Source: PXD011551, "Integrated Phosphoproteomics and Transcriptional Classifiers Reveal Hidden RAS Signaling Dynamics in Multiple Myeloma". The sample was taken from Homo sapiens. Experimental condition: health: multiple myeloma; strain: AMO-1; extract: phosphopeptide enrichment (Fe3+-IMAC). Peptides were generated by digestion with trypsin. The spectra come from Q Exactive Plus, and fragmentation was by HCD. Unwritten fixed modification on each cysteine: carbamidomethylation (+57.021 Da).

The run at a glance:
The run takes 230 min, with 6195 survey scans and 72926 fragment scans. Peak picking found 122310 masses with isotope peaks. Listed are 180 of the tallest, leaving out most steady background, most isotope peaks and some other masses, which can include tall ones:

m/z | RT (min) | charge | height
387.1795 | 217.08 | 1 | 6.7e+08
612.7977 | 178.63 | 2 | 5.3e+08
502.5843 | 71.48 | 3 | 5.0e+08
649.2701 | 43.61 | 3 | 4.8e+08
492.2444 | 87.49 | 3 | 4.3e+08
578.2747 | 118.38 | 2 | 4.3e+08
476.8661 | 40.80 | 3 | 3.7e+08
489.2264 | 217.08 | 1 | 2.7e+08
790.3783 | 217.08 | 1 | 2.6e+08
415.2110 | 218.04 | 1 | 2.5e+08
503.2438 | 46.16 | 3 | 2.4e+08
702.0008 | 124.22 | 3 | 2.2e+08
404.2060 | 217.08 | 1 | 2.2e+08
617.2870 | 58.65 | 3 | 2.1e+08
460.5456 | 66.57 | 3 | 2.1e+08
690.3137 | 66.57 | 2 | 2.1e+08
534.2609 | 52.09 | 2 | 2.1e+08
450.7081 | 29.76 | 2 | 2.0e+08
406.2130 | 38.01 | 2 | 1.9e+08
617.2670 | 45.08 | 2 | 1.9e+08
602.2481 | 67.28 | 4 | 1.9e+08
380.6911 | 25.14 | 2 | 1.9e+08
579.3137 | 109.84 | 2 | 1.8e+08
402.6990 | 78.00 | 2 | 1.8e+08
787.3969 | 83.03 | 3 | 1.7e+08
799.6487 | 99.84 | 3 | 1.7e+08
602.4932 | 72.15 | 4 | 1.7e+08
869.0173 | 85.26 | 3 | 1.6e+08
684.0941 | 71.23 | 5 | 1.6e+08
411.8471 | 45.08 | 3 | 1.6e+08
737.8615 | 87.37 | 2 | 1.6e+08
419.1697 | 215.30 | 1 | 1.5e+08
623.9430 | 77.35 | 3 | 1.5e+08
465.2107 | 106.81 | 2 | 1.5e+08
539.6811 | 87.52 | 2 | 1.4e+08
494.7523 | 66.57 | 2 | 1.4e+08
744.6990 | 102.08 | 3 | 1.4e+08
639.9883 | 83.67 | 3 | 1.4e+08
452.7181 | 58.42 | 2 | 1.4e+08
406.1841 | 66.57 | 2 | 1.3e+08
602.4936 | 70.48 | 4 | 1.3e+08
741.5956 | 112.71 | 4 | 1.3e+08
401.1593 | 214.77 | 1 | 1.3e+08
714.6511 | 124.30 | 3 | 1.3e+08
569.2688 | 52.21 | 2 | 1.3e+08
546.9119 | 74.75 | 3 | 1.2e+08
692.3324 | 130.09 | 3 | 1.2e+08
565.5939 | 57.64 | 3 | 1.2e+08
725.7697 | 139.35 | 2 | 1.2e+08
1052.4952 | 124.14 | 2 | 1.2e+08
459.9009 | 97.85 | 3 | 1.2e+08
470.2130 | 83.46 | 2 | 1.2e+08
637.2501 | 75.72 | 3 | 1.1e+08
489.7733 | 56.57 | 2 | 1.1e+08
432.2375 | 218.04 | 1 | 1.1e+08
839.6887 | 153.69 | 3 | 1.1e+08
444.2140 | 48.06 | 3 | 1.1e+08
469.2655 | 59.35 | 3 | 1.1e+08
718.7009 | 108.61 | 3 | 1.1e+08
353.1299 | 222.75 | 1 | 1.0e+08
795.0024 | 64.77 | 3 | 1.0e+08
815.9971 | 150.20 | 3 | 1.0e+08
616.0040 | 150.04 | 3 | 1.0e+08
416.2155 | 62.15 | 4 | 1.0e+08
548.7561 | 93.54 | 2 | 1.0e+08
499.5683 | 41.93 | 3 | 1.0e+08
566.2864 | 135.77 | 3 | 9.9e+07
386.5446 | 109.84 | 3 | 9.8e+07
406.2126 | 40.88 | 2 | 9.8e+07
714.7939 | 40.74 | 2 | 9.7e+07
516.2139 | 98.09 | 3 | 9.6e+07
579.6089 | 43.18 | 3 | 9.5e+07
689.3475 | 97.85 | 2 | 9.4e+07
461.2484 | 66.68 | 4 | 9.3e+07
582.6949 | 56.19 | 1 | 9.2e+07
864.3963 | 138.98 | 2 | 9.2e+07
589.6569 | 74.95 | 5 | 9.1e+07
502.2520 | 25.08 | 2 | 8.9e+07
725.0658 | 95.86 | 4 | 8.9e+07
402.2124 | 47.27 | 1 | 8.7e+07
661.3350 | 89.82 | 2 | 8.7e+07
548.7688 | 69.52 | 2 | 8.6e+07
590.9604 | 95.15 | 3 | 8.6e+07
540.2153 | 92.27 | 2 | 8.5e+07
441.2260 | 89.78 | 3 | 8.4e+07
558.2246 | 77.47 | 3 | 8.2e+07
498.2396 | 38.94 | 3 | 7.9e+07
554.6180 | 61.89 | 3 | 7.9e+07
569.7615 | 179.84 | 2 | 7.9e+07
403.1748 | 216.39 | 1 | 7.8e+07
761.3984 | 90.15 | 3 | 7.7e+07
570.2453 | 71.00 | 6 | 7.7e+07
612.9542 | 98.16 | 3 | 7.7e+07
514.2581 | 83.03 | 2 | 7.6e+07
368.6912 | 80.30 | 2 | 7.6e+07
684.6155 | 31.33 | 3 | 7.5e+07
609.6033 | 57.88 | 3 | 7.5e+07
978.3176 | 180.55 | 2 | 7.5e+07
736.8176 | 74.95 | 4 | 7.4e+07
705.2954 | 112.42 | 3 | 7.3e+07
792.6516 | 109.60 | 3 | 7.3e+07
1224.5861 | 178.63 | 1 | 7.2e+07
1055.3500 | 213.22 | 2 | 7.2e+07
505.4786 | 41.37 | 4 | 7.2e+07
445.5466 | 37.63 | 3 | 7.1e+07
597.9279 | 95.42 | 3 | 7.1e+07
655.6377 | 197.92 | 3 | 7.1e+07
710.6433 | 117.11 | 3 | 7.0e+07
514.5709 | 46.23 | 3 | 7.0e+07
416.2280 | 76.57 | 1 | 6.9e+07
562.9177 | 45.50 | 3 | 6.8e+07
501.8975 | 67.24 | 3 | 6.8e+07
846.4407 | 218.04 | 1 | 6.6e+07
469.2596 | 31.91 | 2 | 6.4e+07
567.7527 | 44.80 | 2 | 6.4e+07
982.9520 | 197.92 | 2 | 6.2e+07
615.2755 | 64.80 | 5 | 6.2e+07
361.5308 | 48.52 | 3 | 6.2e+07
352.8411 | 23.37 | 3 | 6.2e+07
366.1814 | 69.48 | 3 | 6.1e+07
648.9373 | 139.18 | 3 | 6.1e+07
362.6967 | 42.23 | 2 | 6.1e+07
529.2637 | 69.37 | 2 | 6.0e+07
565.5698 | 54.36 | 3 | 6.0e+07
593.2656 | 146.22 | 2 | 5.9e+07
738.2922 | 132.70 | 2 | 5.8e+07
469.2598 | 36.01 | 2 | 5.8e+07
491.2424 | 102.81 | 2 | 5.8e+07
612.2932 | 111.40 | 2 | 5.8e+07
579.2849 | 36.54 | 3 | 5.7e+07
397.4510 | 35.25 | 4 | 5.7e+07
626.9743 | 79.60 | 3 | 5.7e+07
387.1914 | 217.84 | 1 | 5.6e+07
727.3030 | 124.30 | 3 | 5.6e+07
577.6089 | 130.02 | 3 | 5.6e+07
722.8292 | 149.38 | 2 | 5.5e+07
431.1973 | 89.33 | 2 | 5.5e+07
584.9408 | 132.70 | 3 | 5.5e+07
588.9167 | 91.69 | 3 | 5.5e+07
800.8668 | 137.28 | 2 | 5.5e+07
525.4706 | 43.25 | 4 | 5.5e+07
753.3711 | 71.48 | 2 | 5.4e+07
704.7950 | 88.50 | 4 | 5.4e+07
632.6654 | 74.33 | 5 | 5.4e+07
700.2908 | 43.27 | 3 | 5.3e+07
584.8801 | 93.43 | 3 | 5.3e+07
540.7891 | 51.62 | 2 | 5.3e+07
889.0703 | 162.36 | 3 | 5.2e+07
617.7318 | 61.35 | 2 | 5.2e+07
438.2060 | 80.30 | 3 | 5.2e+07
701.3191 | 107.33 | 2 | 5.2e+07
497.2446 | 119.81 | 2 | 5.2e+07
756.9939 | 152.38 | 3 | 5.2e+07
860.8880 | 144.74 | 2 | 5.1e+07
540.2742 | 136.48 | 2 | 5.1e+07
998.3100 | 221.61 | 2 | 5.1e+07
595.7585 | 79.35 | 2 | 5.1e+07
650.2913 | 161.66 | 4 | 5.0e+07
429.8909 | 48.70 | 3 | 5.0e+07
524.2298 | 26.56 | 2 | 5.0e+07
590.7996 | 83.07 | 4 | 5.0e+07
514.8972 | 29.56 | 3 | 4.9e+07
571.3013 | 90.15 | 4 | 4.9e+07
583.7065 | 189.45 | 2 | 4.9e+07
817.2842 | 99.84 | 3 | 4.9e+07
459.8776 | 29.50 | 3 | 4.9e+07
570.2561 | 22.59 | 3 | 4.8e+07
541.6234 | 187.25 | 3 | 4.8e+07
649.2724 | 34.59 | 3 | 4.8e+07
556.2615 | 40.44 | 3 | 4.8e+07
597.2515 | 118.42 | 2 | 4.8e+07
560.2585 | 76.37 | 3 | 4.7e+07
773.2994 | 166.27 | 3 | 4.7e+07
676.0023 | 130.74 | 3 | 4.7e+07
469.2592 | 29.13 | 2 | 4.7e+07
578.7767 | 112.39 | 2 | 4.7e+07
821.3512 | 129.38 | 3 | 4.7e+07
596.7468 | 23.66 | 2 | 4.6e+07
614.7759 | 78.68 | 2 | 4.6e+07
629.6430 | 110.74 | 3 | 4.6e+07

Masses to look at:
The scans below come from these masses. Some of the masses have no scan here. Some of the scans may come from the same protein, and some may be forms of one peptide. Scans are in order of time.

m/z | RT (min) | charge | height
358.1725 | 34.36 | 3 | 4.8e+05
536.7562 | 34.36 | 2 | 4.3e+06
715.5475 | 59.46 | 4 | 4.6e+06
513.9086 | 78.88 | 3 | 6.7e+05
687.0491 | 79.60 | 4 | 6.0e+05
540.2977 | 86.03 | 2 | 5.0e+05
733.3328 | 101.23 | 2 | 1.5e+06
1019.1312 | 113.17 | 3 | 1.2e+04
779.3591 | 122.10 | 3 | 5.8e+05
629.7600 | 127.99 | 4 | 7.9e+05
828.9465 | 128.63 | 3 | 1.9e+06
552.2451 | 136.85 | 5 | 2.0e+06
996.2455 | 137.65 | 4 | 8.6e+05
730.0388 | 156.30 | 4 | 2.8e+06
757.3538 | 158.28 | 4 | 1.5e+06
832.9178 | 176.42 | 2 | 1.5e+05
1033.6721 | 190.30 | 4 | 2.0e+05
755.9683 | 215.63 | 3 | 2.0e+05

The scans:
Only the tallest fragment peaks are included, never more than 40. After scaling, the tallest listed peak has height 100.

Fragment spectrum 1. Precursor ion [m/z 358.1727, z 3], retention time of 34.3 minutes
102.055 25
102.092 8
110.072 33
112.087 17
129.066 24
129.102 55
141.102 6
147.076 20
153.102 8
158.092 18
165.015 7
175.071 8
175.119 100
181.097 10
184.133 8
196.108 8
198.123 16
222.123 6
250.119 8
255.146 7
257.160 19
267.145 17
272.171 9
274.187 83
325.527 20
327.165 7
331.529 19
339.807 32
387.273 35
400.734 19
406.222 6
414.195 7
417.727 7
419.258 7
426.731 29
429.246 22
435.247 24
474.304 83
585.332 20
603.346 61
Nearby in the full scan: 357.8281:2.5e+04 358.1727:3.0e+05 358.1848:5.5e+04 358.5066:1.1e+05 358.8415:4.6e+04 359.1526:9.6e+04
What each peak is:
m/z 175.119: y1 +R
m/z 274.187: y2 +V
m/z 387.273: y3 +L
m/z 474.304: y4 +S
m/z 603.346: y5 +E
m/z 175.071: b2 +SS
m/z 158.092: y1-17
m/z 257.160: y2-17
m/z 585.332: y5-18
m/z 400.734: y7-98^2
m/z 147.076: a2
m/z 102.055: Imm-E
m/z 112.087: Imm-R-17
Possible sequences: {"SSS[Phospho]KESLVR": "fairly confident, 95%"}

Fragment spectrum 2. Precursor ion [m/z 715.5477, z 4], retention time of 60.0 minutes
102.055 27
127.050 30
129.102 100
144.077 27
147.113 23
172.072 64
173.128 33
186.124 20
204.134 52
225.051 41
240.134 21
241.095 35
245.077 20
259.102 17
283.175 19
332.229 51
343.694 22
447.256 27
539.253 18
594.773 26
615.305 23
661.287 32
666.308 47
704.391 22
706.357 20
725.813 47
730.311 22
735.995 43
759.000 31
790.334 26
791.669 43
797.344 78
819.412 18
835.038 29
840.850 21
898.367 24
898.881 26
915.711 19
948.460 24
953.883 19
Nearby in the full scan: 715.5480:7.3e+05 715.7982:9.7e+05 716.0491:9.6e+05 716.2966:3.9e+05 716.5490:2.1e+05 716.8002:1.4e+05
What each peak is: nothing assigned
Possible sequences: no peptide assigned

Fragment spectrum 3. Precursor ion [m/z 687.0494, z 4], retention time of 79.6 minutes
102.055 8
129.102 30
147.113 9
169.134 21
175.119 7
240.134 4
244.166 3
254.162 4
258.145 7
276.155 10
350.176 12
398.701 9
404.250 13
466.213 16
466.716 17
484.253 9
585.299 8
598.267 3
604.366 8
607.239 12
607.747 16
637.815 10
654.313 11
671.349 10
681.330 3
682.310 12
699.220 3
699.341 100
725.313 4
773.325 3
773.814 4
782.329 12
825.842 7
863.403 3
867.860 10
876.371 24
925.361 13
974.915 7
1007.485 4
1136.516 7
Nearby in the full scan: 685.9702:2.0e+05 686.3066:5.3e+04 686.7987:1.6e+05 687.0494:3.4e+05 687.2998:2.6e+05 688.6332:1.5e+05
What each peak is:
m/z 147.113: y1 +K
m/z 276.155: y2 +E
m/z 404.250: y3 +K
m/z 604.366: y5 +TV
m/z 1007.485: y8 +CNE
m/z 1136.516: y9 +E
m/z 925.361: y15^2
m/z 254.162: b2 +RP
m/z 484.253: b4 +TE
m/z 585.299: b5 +T
m/z 699.341: b6 +N
m/z 350.176: b6^2
m/z 398.701: b7^2 +P
m/z 129.102: y1-18
m/z 258.145: y2-18
m/z 725.313: y12-98^2
m/z 782.329: y13-98^2
m/z 825.842: y14-98^2
m/z 876.371: y15-98^2
m/z 681.330: b6-18
m/z 682.310: b6-17
m/z 671.349: a6
m/z 102.055: Imm-E
Possible sequences: {"RPTETNPVTSNS[Phospho]DEECNETVKEK isolated at M+1": "fairly confident, 90%", "RPTETNPVTS[Phospho]NSDEECNETVKEK isolated at M+1": "doubtful, 5%"}
The peaks do not settle the modification site.

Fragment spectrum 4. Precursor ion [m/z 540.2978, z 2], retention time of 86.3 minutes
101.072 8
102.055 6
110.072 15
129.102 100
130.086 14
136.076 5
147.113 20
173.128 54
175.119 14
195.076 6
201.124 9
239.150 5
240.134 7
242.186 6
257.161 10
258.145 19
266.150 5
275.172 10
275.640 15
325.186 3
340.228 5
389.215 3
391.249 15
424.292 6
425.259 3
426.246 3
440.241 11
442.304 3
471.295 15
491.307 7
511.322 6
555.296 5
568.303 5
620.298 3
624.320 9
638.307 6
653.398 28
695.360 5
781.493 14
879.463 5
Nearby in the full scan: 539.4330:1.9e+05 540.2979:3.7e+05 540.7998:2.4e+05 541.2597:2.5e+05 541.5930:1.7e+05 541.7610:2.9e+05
What each peak is:
m/z 147.113: y1 +K
m/z 275.172: y2 +Q
m/z 471.295: y4 +PV
m/z 879.463: y7 +KLS[Phospho]
m/z 440.241: y7^2
m/z 201.124: b2 +SL
m/z 442.304: b4 +KL
m/z 129.102: y1-18
m/z 130.086: y1-17
m/z 257.161: y2-18
m/z 258.145: y2-17
m/z 653.398: y6-98
m/z 781.493: y7-98
m/z 391.249: y7-98^2
m/z 424.292: b4-18
m/z 511.322: b5-98
m/z 173.128: a2
m/z 491.307: precursor-98^2
m/z 242.186: int(LK)
m/z 325.186: int(PVQ)
m/z 101.072: Imm-Q
Possible sequences: {"SLKLS[Phospho]PVQK": "fairly confident, 95%"}

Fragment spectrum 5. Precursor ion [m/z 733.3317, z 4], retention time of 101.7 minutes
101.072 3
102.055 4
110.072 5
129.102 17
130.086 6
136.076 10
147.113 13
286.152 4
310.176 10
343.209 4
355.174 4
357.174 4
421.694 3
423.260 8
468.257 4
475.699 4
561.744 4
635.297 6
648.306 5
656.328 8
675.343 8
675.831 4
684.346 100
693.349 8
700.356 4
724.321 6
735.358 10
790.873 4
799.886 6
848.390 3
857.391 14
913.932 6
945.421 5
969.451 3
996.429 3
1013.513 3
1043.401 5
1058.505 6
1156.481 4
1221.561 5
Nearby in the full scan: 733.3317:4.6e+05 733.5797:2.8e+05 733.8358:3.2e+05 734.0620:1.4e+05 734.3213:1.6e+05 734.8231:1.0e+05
What each peak is:
m/z 147.113: y1 +K
m/z 656.328: y12^2
m/z 735.358: y14^2 +GT
m/z 799.886: y15^2 +E
m/z 857.391: y16^2 +D
m/z 913.932: y17^2 +L
m/z 129.102: y1-18
m/z 130.086: y1-17
m/z 790.873: y15-18^2
m/z 848.390: y16-18^2
m/z 969.451: y18-17^2
m/z 648.306: b6-98
m/z 357.174: int(QLD)
m/z 101.072: Imm-Q
m/z 102.055: Imm-E
m/z 110.072: Imm-H
Possible sequences: {"S[Phospho]RTSSFTEQLDEGTPNRENASTHASK": "doubtful, 25%", "SRTS[Phospho]SFTEQLDEGTPNRENASTHASK": "doubtful, 25%", "SRTSS[Phospho]FTEQLDEGTPNRENASTHASK": "doubtful, 25%", "SRT[Phospho]SSFTEQLDEGTPNRENASTHASK": "doubtful, 10%"}
The peaks do not settle the modification site.

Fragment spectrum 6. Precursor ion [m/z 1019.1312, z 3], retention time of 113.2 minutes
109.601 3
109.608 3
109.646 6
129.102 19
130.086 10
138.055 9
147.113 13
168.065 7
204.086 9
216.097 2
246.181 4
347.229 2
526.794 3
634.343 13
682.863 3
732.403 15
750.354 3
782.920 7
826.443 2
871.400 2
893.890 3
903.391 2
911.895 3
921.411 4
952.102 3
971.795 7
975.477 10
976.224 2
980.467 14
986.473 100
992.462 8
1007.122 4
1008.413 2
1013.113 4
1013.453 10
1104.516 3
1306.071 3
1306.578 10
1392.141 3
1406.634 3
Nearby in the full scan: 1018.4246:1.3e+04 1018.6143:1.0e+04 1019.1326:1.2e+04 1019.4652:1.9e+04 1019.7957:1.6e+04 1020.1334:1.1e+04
What each peak is:
m/z 147.113: y1 +K
m/z 246.181: y2 +V
m/z 347.229: y3 +T
m/z 750.354: y6 +CNE
m/z 1008.413: y8 +EE
m/z 526.794: b9^2
m/z 634.343: b11^2 +TN
m/z 682.863: b12^2 +P
m/z 732.403: b13^2 +V
m/z 782.920: b14^2 +T
m/z 826.443: b15^2 +S
m/z 129.102: y1-18
m/z 130.086: y1-17
m/z 975.477: b18-98^2
m/z 1104.516: b20-98^2
m/z 1306.071: b23-98^2
m/z 986.473: precursor-98^3
m/z 1013.113: precursor-18^3
m/z 1013.453: precursor-17^3
m/z 216.097: int(TN)
m/z 1306.578: b23-98^2 isotope
Possible sequences: {"TTPLRRPTETNPVTSNS[Phospho]DEECNETVK": "leaning, 80%", "TTPLRRPTETNPVTS[Phospho]NSDEECNETVK": "doubtful, 5%"}
The peaks do not settle the modification site.

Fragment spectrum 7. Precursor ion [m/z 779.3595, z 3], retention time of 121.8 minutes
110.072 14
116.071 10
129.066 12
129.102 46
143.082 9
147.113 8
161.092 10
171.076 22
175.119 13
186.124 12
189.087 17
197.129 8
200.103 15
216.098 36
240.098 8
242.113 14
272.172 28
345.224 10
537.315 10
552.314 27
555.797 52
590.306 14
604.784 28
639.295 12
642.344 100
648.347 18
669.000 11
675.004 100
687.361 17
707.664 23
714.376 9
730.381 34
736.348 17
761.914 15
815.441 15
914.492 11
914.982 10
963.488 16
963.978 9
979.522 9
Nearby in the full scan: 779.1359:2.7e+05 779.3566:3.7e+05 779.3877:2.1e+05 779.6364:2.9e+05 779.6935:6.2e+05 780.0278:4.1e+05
What each peak is:
m/z 175.119: y1 +R
m/z 345.224: y3 +LG
m/z 604.784: y11^2
m/z 707.664: y19^3
m/z 216.098: b2 +TN
m/z 555.797: y11-98^2
m/z 639.295: y12-98^2
m/z 736.348: y14-98^2
m/z 963.488: y18-98^2
m/z 552.314: int(PPTQK)
Possible sequences: {"TNPPTQKPPS[Phospho]PPMS[Phospho]GRGTLGR": "tentative, 55%", "TNPPTQKPPS[Phospho]PPMSGRGT[Phospho]LGR": "doubtful, 35%"}
The peaks do not settle the modification site.

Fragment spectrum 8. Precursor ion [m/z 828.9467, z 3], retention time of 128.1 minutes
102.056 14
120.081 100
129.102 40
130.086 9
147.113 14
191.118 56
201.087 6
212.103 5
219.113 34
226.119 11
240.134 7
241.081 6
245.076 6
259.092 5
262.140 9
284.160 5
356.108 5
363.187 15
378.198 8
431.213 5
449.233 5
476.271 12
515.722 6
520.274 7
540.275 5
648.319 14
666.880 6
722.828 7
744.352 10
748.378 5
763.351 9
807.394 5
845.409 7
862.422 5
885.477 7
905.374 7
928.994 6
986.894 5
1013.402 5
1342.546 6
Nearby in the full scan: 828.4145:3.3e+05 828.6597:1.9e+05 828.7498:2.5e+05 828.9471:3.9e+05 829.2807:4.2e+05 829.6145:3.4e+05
What each peak is:
m/z 147.113: y1 +K
m/z 262.140: y2 +D
m/z 363.187: y3 +T
m/z 476.271: y4 +I
m/z 648.319: y6 +GD
m/z 763.351: y7 +D
m/z 219.113: b2 +FA
m/z 129.102: y1-18
m/z 130.086: y1-17
m/z 191.118: a2
m/z 201.087: int(AE)
m/z 241.081: int(EE-18)
m/z 245.076: int(ED)
m/z 259.092: int(EE)
m/z 102.056: Imm-E
m/z 120.081: Imm-F
Possible sequences: {"FAEDEEKS[Phospho]ENS[Phospho]S[Phospho]EDGDITDK": "leaning, 75%"}

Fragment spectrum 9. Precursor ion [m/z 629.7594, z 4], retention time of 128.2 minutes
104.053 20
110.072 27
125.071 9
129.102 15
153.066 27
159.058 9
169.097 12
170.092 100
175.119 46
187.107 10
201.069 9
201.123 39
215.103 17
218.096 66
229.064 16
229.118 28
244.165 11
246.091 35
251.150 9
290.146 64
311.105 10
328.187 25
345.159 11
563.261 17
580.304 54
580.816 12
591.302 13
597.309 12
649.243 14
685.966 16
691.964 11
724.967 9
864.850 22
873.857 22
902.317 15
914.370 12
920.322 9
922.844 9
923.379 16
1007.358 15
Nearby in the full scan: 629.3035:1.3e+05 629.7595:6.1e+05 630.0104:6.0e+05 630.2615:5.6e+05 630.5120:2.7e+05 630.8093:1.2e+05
What each peak is:
m/z 175.119: y1 +R
m/z 290.146: y2 +D
m/z 649.243: y5 +DED
m/z 922.844: y15^2
m/z 246.091: b2 +NM
m/z 345.159: b3 +V
m/z 920.322: y8-98
m/z 1007.358: y9-98
m/z 873.857: y15-98^2
m/z 229.064: b2-17
m/z 218.096: a2
m/z 187.107: int(VD-28)
m/z 201.123: int(DL-28)
m/z 215.103: int(VD)
m/z 229.118: int(DL)
m/z 251.150: int(HL)
m/z 328.187: int(VDL)
m/z 104.053: Imm-M
m/z 110.072: Imm-H
Possible sequences: {"NMVDLVNTHHLHSSS[Phospho]DDEDDR": "tentative, 50%", "NMVDLVNTHHLHSS[Phospho]SDDEDDR": "doubtful, 30%", "NMVDLVNTHHLHS[Phospho]SSDDEDDR": "doubtful, 10%"}
The peaks do not settle the modification site.

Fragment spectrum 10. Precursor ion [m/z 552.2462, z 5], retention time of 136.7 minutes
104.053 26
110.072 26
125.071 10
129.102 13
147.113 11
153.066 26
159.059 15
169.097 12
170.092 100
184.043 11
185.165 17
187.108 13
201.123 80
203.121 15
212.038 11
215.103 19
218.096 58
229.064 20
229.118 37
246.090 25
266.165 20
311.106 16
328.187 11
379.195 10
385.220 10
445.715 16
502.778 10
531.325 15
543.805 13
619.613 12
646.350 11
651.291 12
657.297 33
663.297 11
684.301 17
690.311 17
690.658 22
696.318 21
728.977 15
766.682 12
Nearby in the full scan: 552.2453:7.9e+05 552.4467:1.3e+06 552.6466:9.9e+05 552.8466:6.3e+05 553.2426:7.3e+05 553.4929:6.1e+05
What each peak is:
m/z 147.113: y1 +K
m/z 531.325: y4 +DRL
m/z 266.165: y4^2
m/z 646.350: y5 +D
m/z 445.715: y7^2 +DE
m/z 728.977: y18^3
m/z 766.682: y19^3 +L
m/z 246.090: b2 +NM
m/z 129.102: y1-18
m/z 379.195: y6-18^2
m/z 229.064: b2-17
m/z 218.096: a2
m/z 328.187: int(VDL)
m/z 385.220: int(DRL)
m/z 104.053: Imm-M
m/z 110.072: Imm-H
Possible sequences: {"NMVDLVNTHHLHS[Phospho]SSDDEDDRLK": "doubtful, 30%", "NMVDLVNTHHLHSS[Phospho]SDDEDDRLK": "doubtful, 25%", "NMVDLVNTHHLHSSS[Phospho]DDEDDRLK": "doubtful, 20%", "NMVDLVNT[Phospho]HHLHSSSDDEDDRLK": "doubtful, 10%"}
The peaks do not settle the modification site.

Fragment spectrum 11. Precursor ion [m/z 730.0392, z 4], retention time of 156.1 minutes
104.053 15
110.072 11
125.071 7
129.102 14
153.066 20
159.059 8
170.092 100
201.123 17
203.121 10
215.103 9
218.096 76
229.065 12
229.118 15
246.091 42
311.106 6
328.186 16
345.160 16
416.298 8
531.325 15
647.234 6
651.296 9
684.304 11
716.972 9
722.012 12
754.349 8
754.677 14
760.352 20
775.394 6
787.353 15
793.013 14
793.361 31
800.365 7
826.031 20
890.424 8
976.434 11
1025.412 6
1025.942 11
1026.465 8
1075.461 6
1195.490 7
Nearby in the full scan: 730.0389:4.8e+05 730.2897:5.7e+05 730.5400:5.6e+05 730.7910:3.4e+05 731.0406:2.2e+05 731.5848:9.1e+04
What each peak is:
m/z 416.298: y3 +RLK
m/z 531.325: y4 +D
m/z 775.394: y6 +ED
m/z 890.424: y7 +D
m/z 246.091: b2 +NM
m/z 345.160: b3 +V
m/z 129.102: y1-18
m/z 229.065: b2-17
m/z 218.096: a2
m/z 328.186: int(VDL)
m/z 104.053: Imm-M
m/z 110.072: Imm-H
Possible sequences: {"NMVDLVNTHHLHS[Phospho]S[Phospho]S[Phospho]DDEDDRLK": "doubtful, 30%", "NMVDLVNT[Phospho]HHLHS[Phospho]S[Phospho]SDDEDDRLK": "doubtful, 20%", "NMVDLVNT[Phospho]HHLHS[Phospho]SS[Phospho]DDEDDRLK": "doubtful, 20%", "NMVDLVNT[Phospho]HHLHSS[Phospho]S[Phospho]DDEDDRLK": "doubtful, 15%"}
The peaks do not settle the modification site.

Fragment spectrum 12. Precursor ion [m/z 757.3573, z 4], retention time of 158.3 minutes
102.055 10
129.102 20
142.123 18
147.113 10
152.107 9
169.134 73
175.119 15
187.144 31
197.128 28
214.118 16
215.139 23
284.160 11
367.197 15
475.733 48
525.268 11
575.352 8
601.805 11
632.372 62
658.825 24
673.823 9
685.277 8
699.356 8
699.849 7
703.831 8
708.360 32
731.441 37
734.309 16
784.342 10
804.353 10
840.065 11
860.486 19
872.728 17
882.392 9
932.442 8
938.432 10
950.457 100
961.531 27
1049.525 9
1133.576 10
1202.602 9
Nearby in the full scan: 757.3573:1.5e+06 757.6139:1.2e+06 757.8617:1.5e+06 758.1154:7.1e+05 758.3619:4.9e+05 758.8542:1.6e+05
What each peak is:
m/z 147.113: y1 +K
m/z 367.197: y3 +GY
m/z 950.457: y8
m/z 475.733: y8^2
m/z 1049.525: y9 +V
m/z 525.268: y9^2
m/z 872.728: y23^3
m/z 703.831: y25^4 +PV
m/z 215.139: b2 +LT
m/z 129.102: y1-18
m/z 932.442: y8-18
m/z 197.128: b2-18
m/z 187.144: a2
m/z 284.160: int(PVS)
m/z 102.055: Imm-E
Possible sequences: {"LTPVSLSNS[Phospho]PIKGADCQEVPQDKDGYK": "doubtful, 35%", "LTPVS[Phospho]LSNSPIKGADCQEVPQDKDGYK": "doubtful, 10%", "LTPVSLS[Phospho]NSPIKGADCQEVPQDKDGYK": "doubtful, 10%"}
The peaks do not settle the modification site.

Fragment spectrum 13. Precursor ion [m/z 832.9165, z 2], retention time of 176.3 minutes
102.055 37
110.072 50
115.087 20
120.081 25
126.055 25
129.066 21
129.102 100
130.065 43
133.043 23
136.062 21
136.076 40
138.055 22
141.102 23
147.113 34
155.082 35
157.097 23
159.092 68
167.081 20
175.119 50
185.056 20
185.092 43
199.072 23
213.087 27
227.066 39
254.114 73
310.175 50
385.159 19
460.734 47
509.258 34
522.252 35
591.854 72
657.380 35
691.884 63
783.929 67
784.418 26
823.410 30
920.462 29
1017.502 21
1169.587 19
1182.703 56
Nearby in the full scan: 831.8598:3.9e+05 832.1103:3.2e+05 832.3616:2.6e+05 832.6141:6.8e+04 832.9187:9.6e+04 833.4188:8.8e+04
What each peak is:
m/z 147.113: y1 +K
m/z 1182.703: y10
m/z 591.854: y10^2
m/z 657.380: y11^2 +M
m/z 185.092: b2 +SP
m/z 129.102: y1-18
m/z 691.884: y12-98^2
m/z 167.081: b2-18
m/z 254.114: b3-98
m/z 157.097: a2
m/z 783.929: precursor-98^2
m/z 133.043: Imm-C(cam)
Possible sequences: {"SPS[Phospho]MPCSVIRPILK": "fairly confident, 85%"}

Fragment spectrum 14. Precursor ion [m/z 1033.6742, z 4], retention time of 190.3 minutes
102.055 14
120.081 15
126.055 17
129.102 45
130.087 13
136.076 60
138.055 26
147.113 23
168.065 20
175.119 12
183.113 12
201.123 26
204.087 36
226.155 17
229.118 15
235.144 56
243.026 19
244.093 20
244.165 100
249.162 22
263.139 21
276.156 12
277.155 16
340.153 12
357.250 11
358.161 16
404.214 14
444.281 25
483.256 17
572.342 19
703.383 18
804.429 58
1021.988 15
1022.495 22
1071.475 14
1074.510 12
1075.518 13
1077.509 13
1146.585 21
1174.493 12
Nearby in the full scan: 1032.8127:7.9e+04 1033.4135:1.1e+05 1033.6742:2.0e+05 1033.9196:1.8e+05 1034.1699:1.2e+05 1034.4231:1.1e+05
What each peak is:
m/z 147.113: y1 +K
m/z 244.165: y2 +P
m/z 357.250: y3 +L
m/z 444.281: y4 +S
m/z 572.342: y5 +Q
m/z 703.383: y6 +M
m/z 804.429: y7 +T
m/z 1146.585: y10 +NDI
m/z 263.139: b2 +YV
m/z 129.102: y1-18
m/z 130.087: y1-17
m/z 226.155: y2-18
m/z 1174.493: b21-98^2
m/z 235.144: a2
m/z 183.113: int(TV-18)
m/z 201.123: int(TV)
m/z 229.118: int(VE)
m/z 244.093: int(NE)
m/z 102.055: Imm-E
m/z 136.076: Imm-Y
Possible sequences: {"YVES[Phospho]DDEKPLDDETVNEDASNENS[Phospho]ENDITMQSLPK isolated at M+1": "doubtful, 30%", "YVESDDEKPLDDETVNEDAS[Phospho]NENS[Phospho]ENDITMQSLPK isolated at M+1": "doubtful, 15%", "YVES[Phospho]DDEKPLDDETVNEDAS[Phospho]NENSENDITMQSLPK isolated at M+1": "doubtful, 15%", "YVESDDEKPLDDET[Phospho]VNEDASNENS[Phospho]ENDITMQSLPK isolated at M+1": "doubtful, 10%"}
The peaks do not settle the modification site.

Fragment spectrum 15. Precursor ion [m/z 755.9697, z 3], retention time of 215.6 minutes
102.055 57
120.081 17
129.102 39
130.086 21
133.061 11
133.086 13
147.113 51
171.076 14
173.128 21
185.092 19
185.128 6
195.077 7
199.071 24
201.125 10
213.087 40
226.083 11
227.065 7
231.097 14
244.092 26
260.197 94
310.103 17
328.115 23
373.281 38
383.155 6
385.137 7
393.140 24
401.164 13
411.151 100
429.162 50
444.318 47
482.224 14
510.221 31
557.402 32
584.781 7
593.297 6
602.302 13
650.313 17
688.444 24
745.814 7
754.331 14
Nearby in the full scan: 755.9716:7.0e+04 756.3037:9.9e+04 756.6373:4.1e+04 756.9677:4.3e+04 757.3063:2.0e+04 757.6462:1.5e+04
What each peak is:
m/z 147.113: y1 +K
m/z 260.197: y2 +L
m/z 373.281: y3 +I
m/z 444.318: y4 +A
m/z 557.402: y5 +L
m/z 688.444: y6 +M
m/z 199.071: b2 +[Gln->pyro-Glu]-QS
m/z 328.115: b3 +E
m/z 429.162: b4 +T
m/z 129.102: y1-18
m/z 130.086: y1-17
m/z 310.103: b3-18
m/z 411.151: b4-18
m/z 510.221: b5-18
m/z 171.076: a2
m/z 401.164: a4
m/z 173.128: int(TV-28)
m/z 185.128: int(LA)
m/z 201.125: int(TV)
m/z 213.087: int(ET-18)
m/z 231.097: int(ET)
m/z 244.092: int(DQ)
m/z 102.055: Imm-E
Possible sequences: {"[Gln->pyro-Glu]-QSETVDQNS[Phospho]DS[Phospho]DEMLAILK": "fairly confident, 90%"}

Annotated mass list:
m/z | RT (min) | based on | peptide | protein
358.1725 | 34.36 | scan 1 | SSS[Phospho]KESLVR | GOLGA4 (or a close relative)
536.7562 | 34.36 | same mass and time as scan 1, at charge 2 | SSS[Phospho]KESLVR | GOLGA4 (or a close relative)
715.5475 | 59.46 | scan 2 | unknown | -
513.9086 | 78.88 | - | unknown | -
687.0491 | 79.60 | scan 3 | RPTETNPVTSNS[Phospho]DEECNETVKEK isolated at M+1 (site uncertain) | ATRX
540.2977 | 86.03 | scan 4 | SLKLS[Phospho]PVQK | RPGR
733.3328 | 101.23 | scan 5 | S[Phospho]RTSSFTEQLDEGTPNRENASTHASK (site uncertain) | GOLGA4
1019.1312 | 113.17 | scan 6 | TTPLRRPTETNPVTSNS[Phospho]DEECNETVK (site uncertain) | ATRX
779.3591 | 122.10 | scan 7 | TNPPTQKPPS[Phospho]PPMS[Phospho]GRGTLGR (site uncertain) | ABI1
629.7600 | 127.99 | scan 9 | NMVDLVNTHHLHSSS[Phospho]DDEDDR (site uncertain) | PPP6R1
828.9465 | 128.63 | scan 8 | FAEDEEKS[Phospho]ENS[Phospho]S[Phospho]EDGDITDK (uncertain) | NOM1, if the peptide is right
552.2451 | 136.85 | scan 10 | NMVDLVNTHHLHS[Phospho]SSDDEDDRLK (site uncertain) | PPP6R1
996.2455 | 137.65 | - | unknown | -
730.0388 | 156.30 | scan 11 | NMVDLVNTHHLHS[Phospho]S[Phospho]S[Phospho]DDEDDRLK (site uncertain) | PPP6R1
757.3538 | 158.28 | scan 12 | LTPVSLSNS[Phospho]PIKGADCQEVPQDKDGYK (only a guess) | ATRX, if the peptide is right
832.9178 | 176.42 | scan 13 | SPS[Phospho]MPCSVIRPILK | CDC25B
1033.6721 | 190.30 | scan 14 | YVES[Phospho]DDEKPLDDETVNEDASNENS[Phospho]ENDITMQSLPK isolated at M+1 (only a guess) | ATRX, if the peptide is right
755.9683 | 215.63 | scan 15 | [Gln->pyro-Glu]-QSETVDQNS[Phospho]DS[Phospho]DEMLAILK | ATRX

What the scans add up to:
- Scans 1 and 5: 2 peptides of Isoform 5 of Golgin subfamily A member 4 (GOLGA4, Q13439-5). These scans cover residues 37-62 and 109-117 of its 2243 residues. 1 of the peptides could also come from a close relative.
- Scans 3, 6 and 15: 3 peptides of Transcriptional regulator ATRX (ATRX, P46100). These scans cover residues 661-688 and 721-739 of its 2492 residues. Scans 12 and 14 may belong here too.
- Scans 9, 10 and 11: 2 peptides of Serine/threonine-protein phosphatase 6 regulatory subunit 1 (PPP6R1, Q9UPN7). These scans cover residues 517-539 of its 881 residues.